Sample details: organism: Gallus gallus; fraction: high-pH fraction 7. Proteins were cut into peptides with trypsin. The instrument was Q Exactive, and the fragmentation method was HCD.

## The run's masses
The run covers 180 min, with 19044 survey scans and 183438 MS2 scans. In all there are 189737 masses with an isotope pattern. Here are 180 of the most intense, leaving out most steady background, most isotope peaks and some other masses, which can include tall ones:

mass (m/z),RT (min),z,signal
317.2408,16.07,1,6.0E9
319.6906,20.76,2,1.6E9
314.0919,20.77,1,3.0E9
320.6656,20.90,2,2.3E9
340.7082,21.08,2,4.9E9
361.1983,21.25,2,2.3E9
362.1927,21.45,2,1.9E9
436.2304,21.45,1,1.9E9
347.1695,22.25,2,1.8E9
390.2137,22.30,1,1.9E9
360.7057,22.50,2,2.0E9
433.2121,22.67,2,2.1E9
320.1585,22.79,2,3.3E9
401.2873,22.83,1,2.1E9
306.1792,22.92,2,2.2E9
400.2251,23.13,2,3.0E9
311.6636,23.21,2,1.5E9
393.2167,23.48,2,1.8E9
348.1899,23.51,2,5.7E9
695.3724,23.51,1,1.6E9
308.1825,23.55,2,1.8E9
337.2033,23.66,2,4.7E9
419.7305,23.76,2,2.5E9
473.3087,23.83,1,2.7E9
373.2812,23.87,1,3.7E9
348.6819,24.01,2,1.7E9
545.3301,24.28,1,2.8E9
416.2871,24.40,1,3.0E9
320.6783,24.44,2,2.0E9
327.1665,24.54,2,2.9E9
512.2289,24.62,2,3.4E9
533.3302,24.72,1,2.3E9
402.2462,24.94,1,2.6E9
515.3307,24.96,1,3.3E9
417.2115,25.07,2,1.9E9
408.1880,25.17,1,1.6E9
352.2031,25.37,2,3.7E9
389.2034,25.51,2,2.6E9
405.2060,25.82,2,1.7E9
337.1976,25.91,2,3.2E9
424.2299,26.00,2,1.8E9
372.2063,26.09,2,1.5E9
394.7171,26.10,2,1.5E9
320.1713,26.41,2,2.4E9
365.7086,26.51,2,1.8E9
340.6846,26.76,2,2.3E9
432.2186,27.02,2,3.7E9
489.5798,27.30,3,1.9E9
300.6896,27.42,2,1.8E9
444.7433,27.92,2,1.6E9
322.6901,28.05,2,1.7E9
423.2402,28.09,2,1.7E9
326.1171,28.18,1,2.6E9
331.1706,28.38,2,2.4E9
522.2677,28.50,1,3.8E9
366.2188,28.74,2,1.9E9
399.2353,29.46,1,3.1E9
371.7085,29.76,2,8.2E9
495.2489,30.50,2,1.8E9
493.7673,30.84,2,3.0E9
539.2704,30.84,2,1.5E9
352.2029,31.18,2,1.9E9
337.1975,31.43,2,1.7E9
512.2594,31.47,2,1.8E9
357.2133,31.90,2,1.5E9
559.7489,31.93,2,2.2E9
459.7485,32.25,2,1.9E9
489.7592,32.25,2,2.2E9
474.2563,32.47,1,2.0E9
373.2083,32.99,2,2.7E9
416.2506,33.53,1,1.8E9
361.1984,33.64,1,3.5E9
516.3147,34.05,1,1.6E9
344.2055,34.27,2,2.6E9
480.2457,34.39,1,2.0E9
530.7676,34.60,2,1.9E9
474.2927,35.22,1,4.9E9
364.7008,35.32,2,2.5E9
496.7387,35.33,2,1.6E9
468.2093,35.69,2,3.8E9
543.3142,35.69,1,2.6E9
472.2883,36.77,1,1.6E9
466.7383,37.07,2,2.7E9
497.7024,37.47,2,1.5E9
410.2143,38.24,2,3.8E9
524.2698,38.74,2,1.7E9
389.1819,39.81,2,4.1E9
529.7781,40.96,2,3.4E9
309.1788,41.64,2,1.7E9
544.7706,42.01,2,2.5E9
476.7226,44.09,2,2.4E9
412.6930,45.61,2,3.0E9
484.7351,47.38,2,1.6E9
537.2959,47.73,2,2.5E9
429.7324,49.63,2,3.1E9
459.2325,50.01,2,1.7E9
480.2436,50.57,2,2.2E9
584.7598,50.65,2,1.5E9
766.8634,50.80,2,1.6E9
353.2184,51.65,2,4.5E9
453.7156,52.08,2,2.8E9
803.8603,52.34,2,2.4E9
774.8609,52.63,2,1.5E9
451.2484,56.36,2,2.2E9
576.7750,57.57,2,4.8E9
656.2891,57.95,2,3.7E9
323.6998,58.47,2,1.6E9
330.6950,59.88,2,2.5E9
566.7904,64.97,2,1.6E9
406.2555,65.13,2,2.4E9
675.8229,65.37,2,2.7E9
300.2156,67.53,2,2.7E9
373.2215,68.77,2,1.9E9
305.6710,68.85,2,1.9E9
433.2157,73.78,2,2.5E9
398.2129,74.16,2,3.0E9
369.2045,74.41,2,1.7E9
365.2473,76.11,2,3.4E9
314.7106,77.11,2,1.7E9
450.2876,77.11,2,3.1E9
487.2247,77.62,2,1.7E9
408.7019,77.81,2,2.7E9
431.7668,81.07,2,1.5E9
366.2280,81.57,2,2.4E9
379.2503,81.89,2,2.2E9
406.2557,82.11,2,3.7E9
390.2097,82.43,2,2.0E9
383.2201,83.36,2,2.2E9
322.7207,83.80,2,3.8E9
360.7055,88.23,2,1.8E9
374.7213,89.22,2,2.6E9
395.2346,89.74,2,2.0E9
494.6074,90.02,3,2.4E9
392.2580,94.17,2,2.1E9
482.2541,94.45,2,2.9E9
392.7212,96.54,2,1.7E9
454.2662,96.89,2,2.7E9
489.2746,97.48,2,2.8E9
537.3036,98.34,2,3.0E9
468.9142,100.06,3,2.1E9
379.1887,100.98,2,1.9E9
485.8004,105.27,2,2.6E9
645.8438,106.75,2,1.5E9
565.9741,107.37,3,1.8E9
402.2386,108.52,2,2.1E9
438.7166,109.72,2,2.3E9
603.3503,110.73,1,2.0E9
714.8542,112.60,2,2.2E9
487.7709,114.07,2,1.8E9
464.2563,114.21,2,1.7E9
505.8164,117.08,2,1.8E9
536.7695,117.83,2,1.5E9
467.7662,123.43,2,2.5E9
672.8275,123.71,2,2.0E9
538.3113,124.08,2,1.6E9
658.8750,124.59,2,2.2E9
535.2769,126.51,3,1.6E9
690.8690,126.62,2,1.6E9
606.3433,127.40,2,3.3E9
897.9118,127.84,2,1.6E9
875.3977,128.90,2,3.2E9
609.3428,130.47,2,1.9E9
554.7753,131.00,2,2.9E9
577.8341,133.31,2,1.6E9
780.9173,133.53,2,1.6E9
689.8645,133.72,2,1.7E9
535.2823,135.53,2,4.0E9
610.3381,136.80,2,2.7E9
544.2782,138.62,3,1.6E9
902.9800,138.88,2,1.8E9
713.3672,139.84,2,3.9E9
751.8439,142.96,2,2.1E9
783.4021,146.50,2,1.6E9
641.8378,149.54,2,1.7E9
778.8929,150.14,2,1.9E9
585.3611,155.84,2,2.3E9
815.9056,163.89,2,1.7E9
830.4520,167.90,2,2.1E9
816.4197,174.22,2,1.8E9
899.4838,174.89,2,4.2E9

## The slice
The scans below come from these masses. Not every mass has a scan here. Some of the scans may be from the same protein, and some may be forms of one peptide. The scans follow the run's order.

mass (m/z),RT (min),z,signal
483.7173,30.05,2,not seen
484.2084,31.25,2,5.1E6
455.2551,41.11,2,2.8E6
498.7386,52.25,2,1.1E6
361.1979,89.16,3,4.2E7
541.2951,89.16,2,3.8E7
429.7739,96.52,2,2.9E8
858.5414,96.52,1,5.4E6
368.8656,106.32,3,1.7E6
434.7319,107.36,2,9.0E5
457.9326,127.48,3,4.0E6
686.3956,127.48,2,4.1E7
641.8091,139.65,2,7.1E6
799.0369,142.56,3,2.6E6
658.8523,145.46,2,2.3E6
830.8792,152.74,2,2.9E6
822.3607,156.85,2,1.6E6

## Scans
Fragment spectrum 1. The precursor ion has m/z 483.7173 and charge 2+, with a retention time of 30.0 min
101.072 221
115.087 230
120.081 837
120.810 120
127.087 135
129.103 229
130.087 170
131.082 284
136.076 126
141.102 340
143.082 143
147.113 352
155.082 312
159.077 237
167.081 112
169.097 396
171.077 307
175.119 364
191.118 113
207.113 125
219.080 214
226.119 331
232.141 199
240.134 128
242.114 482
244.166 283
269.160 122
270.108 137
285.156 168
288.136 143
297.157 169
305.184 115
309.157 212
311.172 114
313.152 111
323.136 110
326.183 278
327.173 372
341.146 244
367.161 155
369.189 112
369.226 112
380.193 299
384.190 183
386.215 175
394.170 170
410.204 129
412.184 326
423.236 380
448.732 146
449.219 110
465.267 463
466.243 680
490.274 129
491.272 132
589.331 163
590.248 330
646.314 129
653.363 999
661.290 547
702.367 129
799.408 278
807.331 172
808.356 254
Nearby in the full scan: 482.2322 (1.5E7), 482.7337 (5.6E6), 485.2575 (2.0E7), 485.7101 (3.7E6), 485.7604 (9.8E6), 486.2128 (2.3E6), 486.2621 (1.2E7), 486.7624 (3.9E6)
Interpreted peaks: 175.119 -> y1; 232.141 -> y2; 590.248 -> y5; 661.290 -> y6; 808.356 -> y7; 159.077 -> b2; 288.136 -> b3-H2O; 131.082 -> a2; 120.081 -> imm. F
Likeliest peptide: ASFANEDGR (secure, 99%)

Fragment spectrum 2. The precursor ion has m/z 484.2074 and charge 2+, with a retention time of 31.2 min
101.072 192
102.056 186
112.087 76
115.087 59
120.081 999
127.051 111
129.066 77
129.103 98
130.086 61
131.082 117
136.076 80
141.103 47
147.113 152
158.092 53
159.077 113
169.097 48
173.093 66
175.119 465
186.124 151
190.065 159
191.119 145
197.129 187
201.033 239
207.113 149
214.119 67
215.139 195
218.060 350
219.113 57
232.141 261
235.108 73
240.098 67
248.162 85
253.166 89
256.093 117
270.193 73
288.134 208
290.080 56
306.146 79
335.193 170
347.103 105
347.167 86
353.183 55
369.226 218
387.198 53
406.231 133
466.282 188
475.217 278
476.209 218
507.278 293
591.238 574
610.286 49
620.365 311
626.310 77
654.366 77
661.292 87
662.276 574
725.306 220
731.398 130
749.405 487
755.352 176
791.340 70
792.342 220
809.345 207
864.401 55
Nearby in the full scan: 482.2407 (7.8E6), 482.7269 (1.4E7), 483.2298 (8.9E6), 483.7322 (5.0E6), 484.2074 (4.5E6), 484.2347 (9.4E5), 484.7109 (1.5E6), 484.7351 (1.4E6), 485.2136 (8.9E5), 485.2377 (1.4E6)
Relative to scan 1, this peptide measures about 0.98 Da heavier. Shared peaks include that scan's b2, y1 and y2. Shifted by that mass: scan 1's y5 to 591.238, y6 to 662.276, y7 to 809.345.
Interpreted peaks: 175.119 -> y1; 232.141 -> y2; 347.167 -> y3; 476.209 -> y4; 591.238 -> y5; 662.276 -> y6; 809.345 -> y7; 159.077 -> b2; 306.146 -> b3; 158.092 -> y1-NH3; 791.340 -> y7-H2O; 288.134 -> b3-H2O; 131.082 -> a2; 102.056 -> imm. E; 112.087 -> imm. R-NH3; 120.081 -> imm. F
Likeliest peptide: ASFAN(+0.98)EDGR (secure, 99%)

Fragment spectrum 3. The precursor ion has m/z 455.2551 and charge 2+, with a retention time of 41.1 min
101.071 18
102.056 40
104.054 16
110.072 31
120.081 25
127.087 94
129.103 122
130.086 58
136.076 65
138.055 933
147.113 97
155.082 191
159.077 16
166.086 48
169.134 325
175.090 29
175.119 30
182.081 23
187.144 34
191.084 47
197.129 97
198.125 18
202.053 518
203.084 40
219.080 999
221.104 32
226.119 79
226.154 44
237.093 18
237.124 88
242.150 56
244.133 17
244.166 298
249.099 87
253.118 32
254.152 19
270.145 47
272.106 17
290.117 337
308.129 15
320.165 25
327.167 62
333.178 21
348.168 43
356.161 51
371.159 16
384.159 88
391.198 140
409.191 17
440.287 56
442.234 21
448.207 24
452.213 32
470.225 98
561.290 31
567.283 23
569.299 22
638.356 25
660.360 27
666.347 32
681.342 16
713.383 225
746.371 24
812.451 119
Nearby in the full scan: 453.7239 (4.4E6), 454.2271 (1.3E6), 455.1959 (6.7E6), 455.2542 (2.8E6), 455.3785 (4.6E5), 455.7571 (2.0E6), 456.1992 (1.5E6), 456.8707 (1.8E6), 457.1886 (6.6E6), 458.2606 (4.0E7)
Interpreted peaks: 147.113 -> y1; 244.166 -> y2; 440.287 -> y4; 713.383 -> y7; 812.451 -> y8; 197.129 -> b2; 254.152 -> b3; 470.225 -> b5; 567.283 -> b6; 666.347 -> b7; 129.103 -> y1-H2O; 130.086 -> y1-NH3; 638.356 -> y6-H2O; 452.213 -> b5-H2O; 169.134 -> a2; 226.154 -> a3; 371.159 -> internal-GSEP; 102.056 -> imm. E
Likeliest peptide: PVGSEPVPK (secure, 99%)

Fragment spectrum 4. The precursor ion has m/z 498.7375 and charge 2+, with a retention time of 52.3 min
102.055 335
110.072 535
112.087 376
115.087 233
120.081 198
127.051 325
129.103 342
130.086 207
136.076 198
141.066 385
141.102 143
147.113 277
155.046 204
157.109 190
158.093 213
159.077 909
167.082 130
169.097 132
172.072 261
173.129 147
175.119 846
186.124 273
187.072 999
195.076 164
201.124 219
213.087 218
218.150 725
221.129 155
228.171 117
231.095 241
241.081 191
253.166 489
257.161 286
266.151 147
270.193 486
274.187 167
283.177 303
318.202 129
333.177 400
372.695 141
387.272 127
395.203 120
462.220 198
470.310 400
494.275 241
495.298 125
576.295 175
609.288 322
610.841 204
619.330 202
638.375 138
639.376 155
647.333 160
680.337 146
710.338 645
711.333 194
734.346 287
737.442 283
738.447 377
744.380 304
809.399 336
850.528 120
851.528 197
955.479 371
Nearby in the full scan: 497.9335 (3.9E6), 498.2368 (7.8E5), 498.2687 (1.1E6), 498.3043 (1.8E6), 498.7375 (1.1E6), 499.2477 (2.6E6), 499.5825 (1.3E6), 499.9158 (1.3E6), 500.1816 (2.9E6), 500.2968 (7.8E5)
Interpreted peaks: 147.113 -> y1; 218.150 -> y2; 333.177 -> y3; 462.220 -> y4; 609.288 -> y5; 710.338 -> y6; 809.399 -> y7; 187.072 -> b2; 129.103 -> y1-H2O; 130.086 -> y1-NH3; 201.124 -> y2-NH3; 159.077 -> a2; 102.055 -> imm. E; 120.081 -> imm. F
Likeliest peptide: GEVTFEDAK picked at isotope +1 (secure, 99%)

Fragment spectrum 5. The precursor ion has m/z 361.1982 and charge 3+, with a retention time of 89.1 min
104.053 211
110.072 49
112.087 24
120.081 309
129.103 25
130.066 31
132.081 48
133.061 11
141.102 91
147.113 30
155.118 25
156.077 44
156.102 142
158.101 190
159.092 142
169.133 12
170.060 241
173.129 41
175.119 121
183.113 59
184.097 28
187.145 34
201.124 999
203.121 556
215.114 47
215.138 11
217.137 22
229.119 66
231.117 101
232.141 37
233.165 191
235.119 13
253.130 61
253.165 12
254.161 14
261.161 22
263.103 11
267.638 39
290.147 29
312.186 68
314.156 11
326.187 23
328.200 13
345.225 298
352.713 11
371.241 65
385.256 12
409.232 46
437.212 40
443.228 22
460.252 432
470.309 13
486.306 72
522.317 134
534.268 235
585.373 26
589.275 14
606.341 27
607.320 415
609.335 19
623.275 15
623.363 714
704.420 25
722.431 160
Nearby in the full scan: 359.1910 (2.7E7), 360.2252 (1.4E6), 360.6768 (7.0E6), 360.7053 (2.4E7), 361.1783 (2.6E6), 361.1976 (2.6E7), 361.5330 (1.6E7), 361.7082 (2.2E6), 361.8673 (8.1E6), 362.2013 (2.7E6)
Interpreted peaks: 156.077 -> y1; 253.130 -> y2; 409.232 -> y3; 522.317 -> y4; 623.363 -> y5; 312.186 -> y5 2+; 722.431 -> y6; 229.119 -> b2; 235.119 -> y2-H2O; 606.341 -> y5-NH3; 704.420 -> y6-H2O; 352.713 -> y6-H2O 2+; 201.124 -> a2; 371.241 -> internal-TIR; 470.309 -> internal-VTIR; 104.053 -> imm. M; 110.072 -> imm. H; 112.087 -> imm. R-NH3
Likeliest peptide: DIMVTIRPH (secure, 99%)

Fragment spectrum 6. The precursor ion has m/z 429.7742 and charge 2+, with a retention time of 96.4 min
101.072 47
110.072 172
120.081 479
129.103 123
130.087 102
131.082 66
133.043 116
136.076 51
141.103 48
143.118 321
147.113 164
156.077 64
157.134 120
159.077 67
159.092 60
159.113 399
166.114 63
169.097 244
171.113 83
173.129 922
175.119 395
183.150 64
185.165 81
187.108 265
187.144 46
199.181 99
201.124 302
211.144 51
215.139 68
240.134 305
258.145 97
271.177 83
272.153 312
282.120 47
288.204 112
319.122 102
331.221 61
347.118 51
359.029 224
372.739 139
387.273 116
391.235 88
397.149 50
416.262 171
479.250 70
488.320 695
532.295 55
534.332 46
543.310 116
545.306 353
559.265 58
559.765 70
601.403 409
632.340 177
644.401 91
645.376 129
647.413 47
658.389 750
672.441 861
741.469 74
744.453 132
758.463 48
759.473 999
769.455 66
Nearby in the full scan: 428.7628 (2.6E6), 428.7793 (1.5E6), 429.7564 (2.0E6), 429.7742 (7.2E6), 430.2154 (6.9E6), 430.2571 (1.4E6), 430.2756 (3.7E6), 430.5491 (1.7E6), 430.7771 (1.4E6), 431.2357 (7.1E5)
Interpreted peaks: 175.119 -> y1; 288.204 -> y2; 387.273 -> y3; 488.320 -> y4; 601.403 -> y5; 672.441 -> y6; 759.473 -> y7; 187.108 -> b2; 258.145 -> b3; 271.177 -> y2-NH3; 741.469 -> y7-H2O; 169.097 -> b2-H2O; 240.134 -> b3-H2O; 159.113 -> a2; 131.082 -> internal-SA-CO; 159.077 -> internal-SA; 173.129 -> internal-TV-CO; 187.144 -> internal-LT-CO; 201.124 -> internal-TV; 215.139 -> internal-LT
Likeliest peptide: VSALTVLR (secure, 99%)

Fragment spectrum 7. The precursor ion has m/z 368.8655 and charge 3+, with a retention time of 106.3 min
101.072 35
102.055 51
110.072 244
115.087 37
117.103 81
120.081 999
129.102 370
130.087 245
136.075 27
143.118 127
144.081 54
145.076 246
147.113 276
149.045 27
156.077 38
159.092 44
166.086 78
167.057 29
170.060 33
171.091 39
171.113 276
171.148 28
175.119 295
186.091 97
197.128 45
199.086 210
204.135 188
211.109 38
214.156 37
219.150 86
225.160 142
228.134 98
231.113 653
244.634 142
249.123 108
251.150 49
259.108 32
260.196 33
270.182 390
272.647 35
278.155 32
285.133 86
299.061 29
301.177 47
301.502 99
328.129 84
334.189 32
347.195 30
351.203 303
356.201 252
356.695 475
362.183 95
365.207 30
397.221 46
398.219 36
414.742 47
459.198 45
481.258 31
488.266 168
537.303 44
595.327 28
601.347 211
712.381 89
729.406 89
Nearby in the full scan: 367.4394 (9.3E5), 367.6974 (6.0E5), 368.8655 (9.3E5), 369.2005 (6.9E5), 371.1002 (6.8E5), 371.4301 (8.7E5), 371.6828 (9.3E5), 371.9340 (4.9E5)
Interpreted peaks: 147.113 -> y1; 204.135 -> y2; 351.203 -> y3; 488.266 -> y4; 244.634 -> y4 2+; 601.347 -> y5; 301.177 -> y5 2+; 729.406 -> y6; 365.207 -> y6 2+; 414.742 -> y7 2+; 129.102 -> y1-H2O; 130.087 -> y1-NH3; 712.381 -> y6-NH3; 356.695 -> y6-NH3 2+; 259.108 -> b2-H2O; 102.055 -> a1; 249.123 -> a2; 228.134 -> internal-VQ; 251.150 -> internal-LH; 285.133 -> internal-HF; 398.219 -> internal-LHF; 101.072 -> imm. Q; 110.072 -> imm. H; 120.081 -> imm. F
Likeliest peptide: EFVQLHFGK (secure, 99%)

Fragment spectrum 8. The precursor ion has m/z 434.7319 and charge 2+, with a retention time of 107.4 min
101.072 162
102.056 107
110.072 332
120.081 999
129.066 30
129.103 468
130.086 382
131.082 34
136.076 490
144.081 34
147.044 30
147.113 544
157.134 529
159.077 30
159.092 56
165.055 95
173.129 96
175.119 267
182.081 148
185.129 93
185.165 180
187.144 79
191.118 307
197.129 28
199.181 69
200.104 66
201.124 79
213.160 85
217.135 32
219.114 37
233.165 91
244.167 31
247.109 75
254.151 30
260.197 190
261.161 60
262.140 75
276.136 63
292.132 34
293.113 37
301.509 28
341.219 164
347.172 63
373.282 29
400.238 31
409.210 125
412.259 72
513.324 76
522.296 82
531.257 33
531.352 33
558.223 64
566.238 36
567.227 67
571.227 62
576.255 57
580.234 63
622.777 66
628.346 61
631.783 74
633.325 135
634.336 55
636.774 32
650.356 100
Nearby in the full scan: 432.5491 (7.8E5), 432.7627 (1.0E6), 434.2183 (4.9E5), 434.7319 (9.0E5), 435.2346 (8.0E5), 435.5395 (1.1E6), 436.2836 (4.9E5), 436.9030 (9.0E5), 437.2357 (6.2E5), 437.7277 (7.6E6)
Interpreted peaks: 147.113 -> y1; 262.140 -> y2; 409.210 -> y3; 522.296 -> y4; 650.356 -> y5; 219.114 -> b2; 347.172 -> b3; 129.103 -> y1-H2O; 130.086 -> y1-NH3; 633.325 -> y5-NH3; 191.118 -> a2; 101.072 -> imm. Q; 120.081 -> imm. F
Likeliest peptide: AFQLFDK (probable, 95%)

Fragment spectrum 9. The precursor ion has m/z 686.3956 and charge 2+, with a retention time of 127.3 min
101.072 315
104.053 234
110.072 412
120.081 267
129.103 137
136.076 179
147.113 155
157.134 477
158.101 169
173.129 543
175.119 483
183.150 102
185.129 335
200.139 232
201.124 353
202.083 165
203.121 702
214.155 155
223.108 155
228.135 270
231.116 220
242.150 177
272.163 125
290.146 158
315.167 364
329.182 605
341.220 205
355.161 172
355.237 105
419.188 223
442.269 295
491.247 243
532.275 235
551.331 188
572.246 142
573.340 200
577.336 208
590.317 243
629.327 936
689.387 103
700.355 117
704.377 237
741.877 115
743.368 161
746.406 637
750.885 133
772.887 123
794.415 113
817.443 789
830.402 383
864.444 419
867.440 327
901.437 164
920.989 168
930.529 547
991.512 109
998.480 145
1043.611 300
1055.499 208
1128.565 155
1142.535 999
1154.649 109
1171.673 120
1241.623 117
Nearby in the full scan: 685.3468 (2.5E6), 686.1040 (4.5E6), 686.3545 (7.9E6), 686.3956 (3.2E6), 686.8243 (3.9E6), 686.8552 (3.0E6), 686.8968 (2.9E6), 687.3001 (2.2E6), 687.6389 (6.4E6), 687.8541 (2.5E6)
Interpreted peaks: 147.113 -> y1; 491.247 -> y4; 590.317 -> y5; 689.387 -> y6; 746.406 -> y7; 817.443 -> y8; 930.529 -> y9; 1043.611 -> y10; 1171.673 -> y11; 201.124 -> b2; 329.182 -> b3; 442.269 -> b4; 129.103 -> y1-H2O; 1154.649 -> y11-NH3; 577.336 -> y11-H2O 2+; 173.129 -> a2; 228.135 -> internal-AGV; 242.150 -> internal-LAG; 341.220 -> internal-VQL; 355.237 -> internal-QLL; 101.072 -> imm. Q
Likeliest peptide: TVQLLAGVVDQTK (secure, 99%)

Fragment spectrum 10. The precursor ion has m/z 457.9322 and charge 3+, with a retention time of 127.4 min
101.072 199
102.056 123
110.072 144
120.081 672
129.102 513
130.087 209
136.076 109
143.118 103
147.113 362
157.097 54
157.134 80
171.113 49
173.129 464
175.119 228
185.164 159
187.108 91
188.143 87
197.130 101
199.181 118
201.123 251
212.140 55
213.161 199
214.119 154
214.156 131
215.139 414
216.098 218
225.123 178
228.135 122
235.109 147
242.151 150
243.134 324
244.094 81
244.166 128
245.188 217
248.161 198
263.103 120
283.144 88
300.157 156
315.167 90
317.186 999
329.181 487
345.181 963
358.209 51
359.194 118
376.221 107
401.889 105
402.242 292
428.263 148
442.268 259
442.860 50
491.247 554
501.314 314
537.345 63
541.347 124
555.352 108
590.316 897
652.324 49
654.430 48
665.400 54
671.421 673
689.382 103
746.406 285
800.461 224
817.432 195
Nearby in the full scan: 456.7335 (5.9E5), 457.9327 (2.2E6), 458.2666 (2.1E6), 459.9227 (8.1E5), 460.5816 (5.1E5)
The same neutral mass as scan 9, at another charge and at about the same time. Recurring here: that scan's b2, b3, b4, y1, y4, y5, y6 and y7.
Interpreted peaks: 147.113 -> y1; 248.161 -> y2; 376.221 -> y3; 491.247 -> y4; 590.316 -> y5; 689.382 -> y6; 746.406 -> y7; 201.123 -> b2; 329.181 -> b3; 442.268 -> b4; 555.352 -> b5; 129.102 -> y1-H2O; 130.087 -> y1-NH3; 358.209 -> y3-H2O; 359.194 -> y3-NH3; 537.345 -> b5-H2O; 665.400 -> b7-H2O; 173.129 -> a2; 228.135 -> internal-AGV; 242.151 -> internal-LAG; 101.072 -> imm. Q
Likeliest peptide: TVQLLAGVVDQTK (secure, 99%)

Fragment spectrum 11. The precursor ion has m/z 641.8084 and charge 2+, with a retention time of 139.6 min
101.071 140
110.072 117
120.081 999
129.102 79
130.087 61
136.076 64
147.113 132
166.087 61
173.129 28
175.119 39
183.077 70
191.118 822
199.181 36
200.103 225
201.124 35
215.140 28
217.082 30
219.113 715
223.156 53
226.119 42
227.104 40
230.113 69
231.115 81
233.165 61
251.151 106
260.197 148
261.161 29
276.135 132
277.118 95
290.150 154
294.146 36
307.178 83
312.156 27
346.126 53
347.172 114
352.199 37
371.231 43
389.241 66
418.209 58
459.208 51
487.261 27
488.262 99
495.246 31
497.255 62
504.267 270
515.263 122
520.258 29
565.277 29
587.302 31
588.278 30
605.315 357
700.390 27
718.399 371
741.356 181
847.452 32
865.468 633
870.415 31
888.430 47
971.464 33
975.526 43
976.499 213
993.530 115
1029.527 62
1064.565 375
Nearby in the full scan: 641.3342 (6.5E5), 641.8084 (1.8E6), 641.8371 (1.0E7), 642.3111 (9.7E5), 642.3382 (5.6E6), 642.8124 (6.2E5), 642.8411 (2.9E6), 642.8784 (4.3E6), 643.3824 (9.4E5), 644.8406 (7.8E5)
Interpreted peaks: 166.087 -> y1; 294.146 -> y2; 251.151 -> b2; 352.199 -> b3; 515.263 -> b4; 741.356 -> b6; 888.430 -> b7; 495.246 -> b8 2+; 276.135 -> y2-H2O; 277.118 -> y2-NH3; 497.255 -> b4-H2O; 870.415 -> b7-H2O; 971.464 -> b8-H2O; 223.156 -> a2; 101.071 -> imm. Q; 110.072 -> imm. H; 120.081 -> imm. F; 136.076 -> imm. Y
Likeliest peptide: HLTYPEFTQF (probable, 95%)

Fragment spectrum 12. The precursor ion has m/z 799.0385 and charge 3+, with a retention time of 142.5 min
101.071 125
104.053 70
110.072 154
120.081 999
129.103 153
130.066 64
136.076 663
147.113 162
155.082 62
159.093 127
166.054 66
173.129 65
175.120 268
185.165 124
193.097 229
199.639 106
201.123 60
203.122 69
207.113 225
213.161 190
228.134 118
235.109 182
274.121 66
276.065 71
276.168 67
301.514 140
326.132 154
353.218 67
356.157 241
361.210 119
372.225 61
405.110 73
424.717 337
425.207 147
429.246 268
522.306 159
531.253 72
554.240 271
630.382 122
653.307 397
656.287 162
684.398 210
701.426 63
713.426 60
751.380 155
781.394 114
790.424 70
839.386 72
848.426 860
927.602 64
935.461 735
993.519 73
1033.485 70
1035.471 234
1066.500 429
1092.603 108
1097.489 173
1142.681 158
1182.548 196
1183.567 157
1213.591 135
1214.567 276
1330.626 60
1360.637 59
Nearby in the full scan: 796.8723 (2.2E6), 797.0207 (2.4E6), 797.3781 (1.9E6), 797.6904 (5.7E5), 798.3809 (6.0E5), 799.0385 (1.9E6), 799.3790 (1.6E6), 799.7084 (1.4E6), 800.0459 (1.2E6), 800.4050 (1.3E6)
Interpreted peaks: 175.120 -> y1; 276.168 -> y2; 522.306 -> y4; 751.380 -> y6; 848.426 -> y7; 424.717 -> y7 2+; 935.461 -> y8; 1066.500 -> y9; 1213.591 -> y10; 1360.637 -> y11; 235.109 -> b2; 425.207 -> b7 2+; 1035.471 -> b9; 1182.548 -> b10; 207.113 -> a2; 173.129 -> internal-VT-CO; 201.123 -> internal-VT; 104.053 -> imm. M; 120.081 -> imm. F; 136.076 -> imm. Y
Likeliest peptide: YASVEK(+57.02)NGEFFMSPNDFVTR (uncertain, 55%); YASVEKNGE(+57.02)FFMSPNDFVTR (outside chance, 10%); YASVE(+57.02)KNGEFFMSPNDFVTR (outside chance, 5%)
Localization is not certain.

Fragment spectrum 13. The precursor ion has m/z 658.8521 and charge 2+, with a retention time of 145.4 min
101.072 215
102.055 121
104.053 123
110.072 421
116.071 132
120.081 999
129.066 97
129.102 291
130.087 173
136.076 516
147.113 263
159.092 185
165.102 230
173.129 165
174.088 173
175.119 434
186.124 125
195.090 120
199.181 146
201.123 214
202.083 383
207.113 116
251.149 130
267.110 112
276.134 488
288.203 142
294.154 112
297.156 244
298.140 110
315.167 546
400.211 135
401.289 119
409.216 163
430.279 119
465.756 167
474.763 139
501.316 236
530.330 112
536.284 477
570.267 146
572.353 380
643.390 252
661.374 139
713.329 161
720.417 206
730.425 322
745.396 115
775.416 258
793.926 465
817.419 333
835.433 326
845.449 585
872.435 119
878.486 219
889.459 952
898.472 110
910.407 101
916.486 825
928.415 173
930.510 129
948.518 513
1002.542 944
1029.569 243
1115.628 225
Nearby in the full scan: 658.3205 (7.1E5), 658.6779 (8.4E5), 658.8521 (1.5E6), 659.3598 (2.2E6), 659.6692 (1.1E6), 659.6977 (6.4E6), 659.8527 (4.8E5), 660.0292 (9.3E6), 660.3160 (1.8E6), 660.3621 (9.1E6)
Interpreted peaks: 175.119 -> y1; 288.203 -> y2; 401.289 -> y3; 530.330 -> y4; 661.374 -> y5; 775.416 -> y6; 889.459 -> y7; 1002.542 -> y8; 1115.628 -> y9; 202.083 -> b2; 315.167 -> b3; 872.435 -> y7-NH3; 297.156 -> b3-H2O; 298.140 -> b3-NH3; 174.088 -> a2; 102.055 -> imm. E; 104.053 -> imm. M
Likeliest peptide: NSLLNNMELIR (secure, 99%)

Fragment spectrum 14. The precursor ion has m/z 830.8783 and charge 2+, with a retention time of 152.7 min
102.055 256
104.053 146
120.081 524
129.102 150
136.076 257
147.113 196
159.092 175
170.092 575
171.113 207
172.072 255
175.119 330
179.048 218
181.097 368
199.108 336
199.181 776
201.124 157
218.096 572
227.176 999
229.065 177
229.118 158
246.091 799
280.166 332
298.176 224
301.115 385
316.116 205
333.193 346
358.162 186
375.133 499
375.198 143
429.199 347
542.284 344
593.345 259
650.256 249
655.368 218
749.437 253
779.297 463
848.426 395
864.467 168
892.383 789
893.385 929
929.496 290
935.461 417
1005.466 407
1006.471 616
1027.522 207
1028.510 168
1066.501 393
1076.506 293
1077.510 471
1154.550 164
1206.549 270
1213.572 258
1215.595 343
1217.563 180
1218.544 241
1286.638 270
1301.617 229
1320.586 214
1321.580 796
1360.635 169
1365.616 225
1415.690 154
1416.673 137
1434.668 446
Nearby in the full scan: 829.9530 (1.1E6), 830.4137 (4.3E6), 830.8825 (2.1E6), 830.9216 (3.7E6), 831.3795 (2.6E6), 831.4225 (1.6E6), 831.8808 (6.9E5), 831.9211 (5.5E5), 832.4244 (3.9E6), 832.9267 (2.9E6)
Interpreted peaks: 175.119 -> y1; 848.426 -> y7; 935.461 -> y8; 1066.501 -> y9; 1213.572 -> y10; 1360.635 -> y11; 172.072 -> b2; 301.115 -> b3; 102.055 -> imm. E; 104.053 -> imm. M; 120.081 -> imm. F
Likeliest peptide: NGEFFMSPNDFVTR (secure, 99%)
Probable co-eluting peptide: LLIDEAILEC(+57.02)DAER/2 at m/z 830.41, with 227.176 -> b2; 375.198 -> y3; 650.256 -> y5; 655.368 -> b6; 779.297 -> y6; 892.383 -> y7; 1005.466 -> y8; 1076.506 -> y9

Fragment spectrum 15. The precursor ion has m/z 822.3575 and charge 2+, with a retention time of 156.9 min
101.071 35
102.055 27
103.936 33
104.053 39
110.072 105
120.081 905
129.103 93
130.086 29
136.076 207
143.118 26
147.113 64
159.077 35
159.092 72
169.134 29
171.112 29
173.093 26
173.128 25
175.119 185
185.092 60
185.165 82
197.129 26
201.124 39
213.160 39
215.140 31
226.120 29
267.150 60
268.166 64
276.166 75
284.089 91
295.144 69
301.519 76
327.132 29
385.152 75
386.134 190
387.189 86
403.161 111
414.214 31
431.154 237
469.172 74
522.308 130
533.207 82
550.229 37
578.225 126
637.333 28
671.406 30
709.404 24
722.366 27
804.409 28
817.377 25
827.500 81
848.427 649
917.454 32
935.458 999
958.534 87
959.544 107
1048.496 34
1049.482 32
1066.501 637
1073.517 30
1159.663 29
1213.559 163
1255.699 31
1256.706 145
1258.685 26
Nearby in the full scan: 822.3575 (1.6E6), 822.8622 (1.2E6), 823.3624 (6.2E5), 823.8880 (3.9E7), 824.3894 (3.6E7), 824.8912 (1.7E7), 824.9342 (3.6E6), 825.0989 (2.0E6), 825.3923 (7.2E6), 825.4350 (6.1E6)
Relative to scan 14, the neutral mass is about 17.04 Da lighter. The peaks in common include scan 14's y1, y7, y8, y9 and y10.
Interpreted peaks: 175.119 -> y1; 276.166 -> y2; 522.308 -> y4; 637.333 -> y5; 848.427 -> y7; 935.458 -> y8; 1066.501 -> y9; 1213.559 -> y10; 284.089 -> b3; 431.154 -> b4; 578.225 -> b5; 917.454 -> y8-H2O; 1048.496 -> y9-H2O; 1049.482 -> y9-NH3; 403.161 -> a4; 550.229 -> a5; 173.128 -> internal-VT-CO; 185.092 -> internal-SP; 201.124 -> internal-VT; 267.150 -> internal-FF-CO; 295.144 -> internal-FF; 327.132 -> internal-PND; 102.055 -> imm. E; 104.053 -> imm. M; 120.081 -> imm. F
Likeliest peptide: N(-17.03)GEFFMSPNDFVTR (favoured, 70%)

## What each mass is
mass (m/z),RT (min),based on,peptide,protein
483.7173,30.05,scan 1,ASFANEDGR,SLC25A13
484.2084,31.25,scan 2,ASFAN(+0.98)EDGR,SLC25A13
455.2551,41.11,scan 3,PVGSEPVPK,SLC25A13
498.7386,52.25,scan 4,GEVTFEDAK picked at isotope +1,SLC25A13
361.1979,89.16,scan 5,DIMVTIRPH,SLC25A13
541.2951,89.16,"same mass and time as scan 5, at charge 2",DIMVTIRPH,SLC25A13
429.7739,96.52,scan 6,VSALTVLR,SLC25A13
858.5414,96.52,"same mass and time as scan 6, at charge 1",VSALTVLR,SLC25A13
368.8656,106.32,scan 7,EFVQLHFGK,SLC25A13
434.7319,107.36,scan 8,AFQLFDK,SLC25A13 (or a close relative)
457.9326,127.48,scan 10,TVQLLAGVVDQTK,SLC25A13
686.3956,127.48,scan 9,TVQLLAGVVDQTK,SLC25A13
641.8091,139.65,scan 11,HLTYPEFTQF,SLC25A13
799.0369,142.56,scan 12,YASVEK(+57.02)NGEFFMSPNDFVTR (uncertain),"SLC25A13, if the peptide is right"
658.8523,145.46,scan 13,NSLLNNMELIR,SLC25A13
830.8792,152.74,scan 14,NGEFFMSPNDFVTR,SLC25A13
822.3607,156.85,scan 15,N(-17.03)GEFFMSPNDFVTR (uncertain),"SLC25A13, if the peptide is right"

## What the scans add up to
- Scans 1, 2, 3, 4, 5, 6, 7, 8, 9, 10, 11, 13 and 14: 11 peptides of Solute carrier family 25 member 13 (SLC25A13, A0A8V0XH10). These scans cover residues 36-49, 63-75, 101-107, 111-119, 138-146, 151-160, 191-199, 230-240, 474-481, 515-523 and 622-630 of its 682 residues. 1 of the peptides could also come from a close relative. Scans 12 and 15 may belong here too.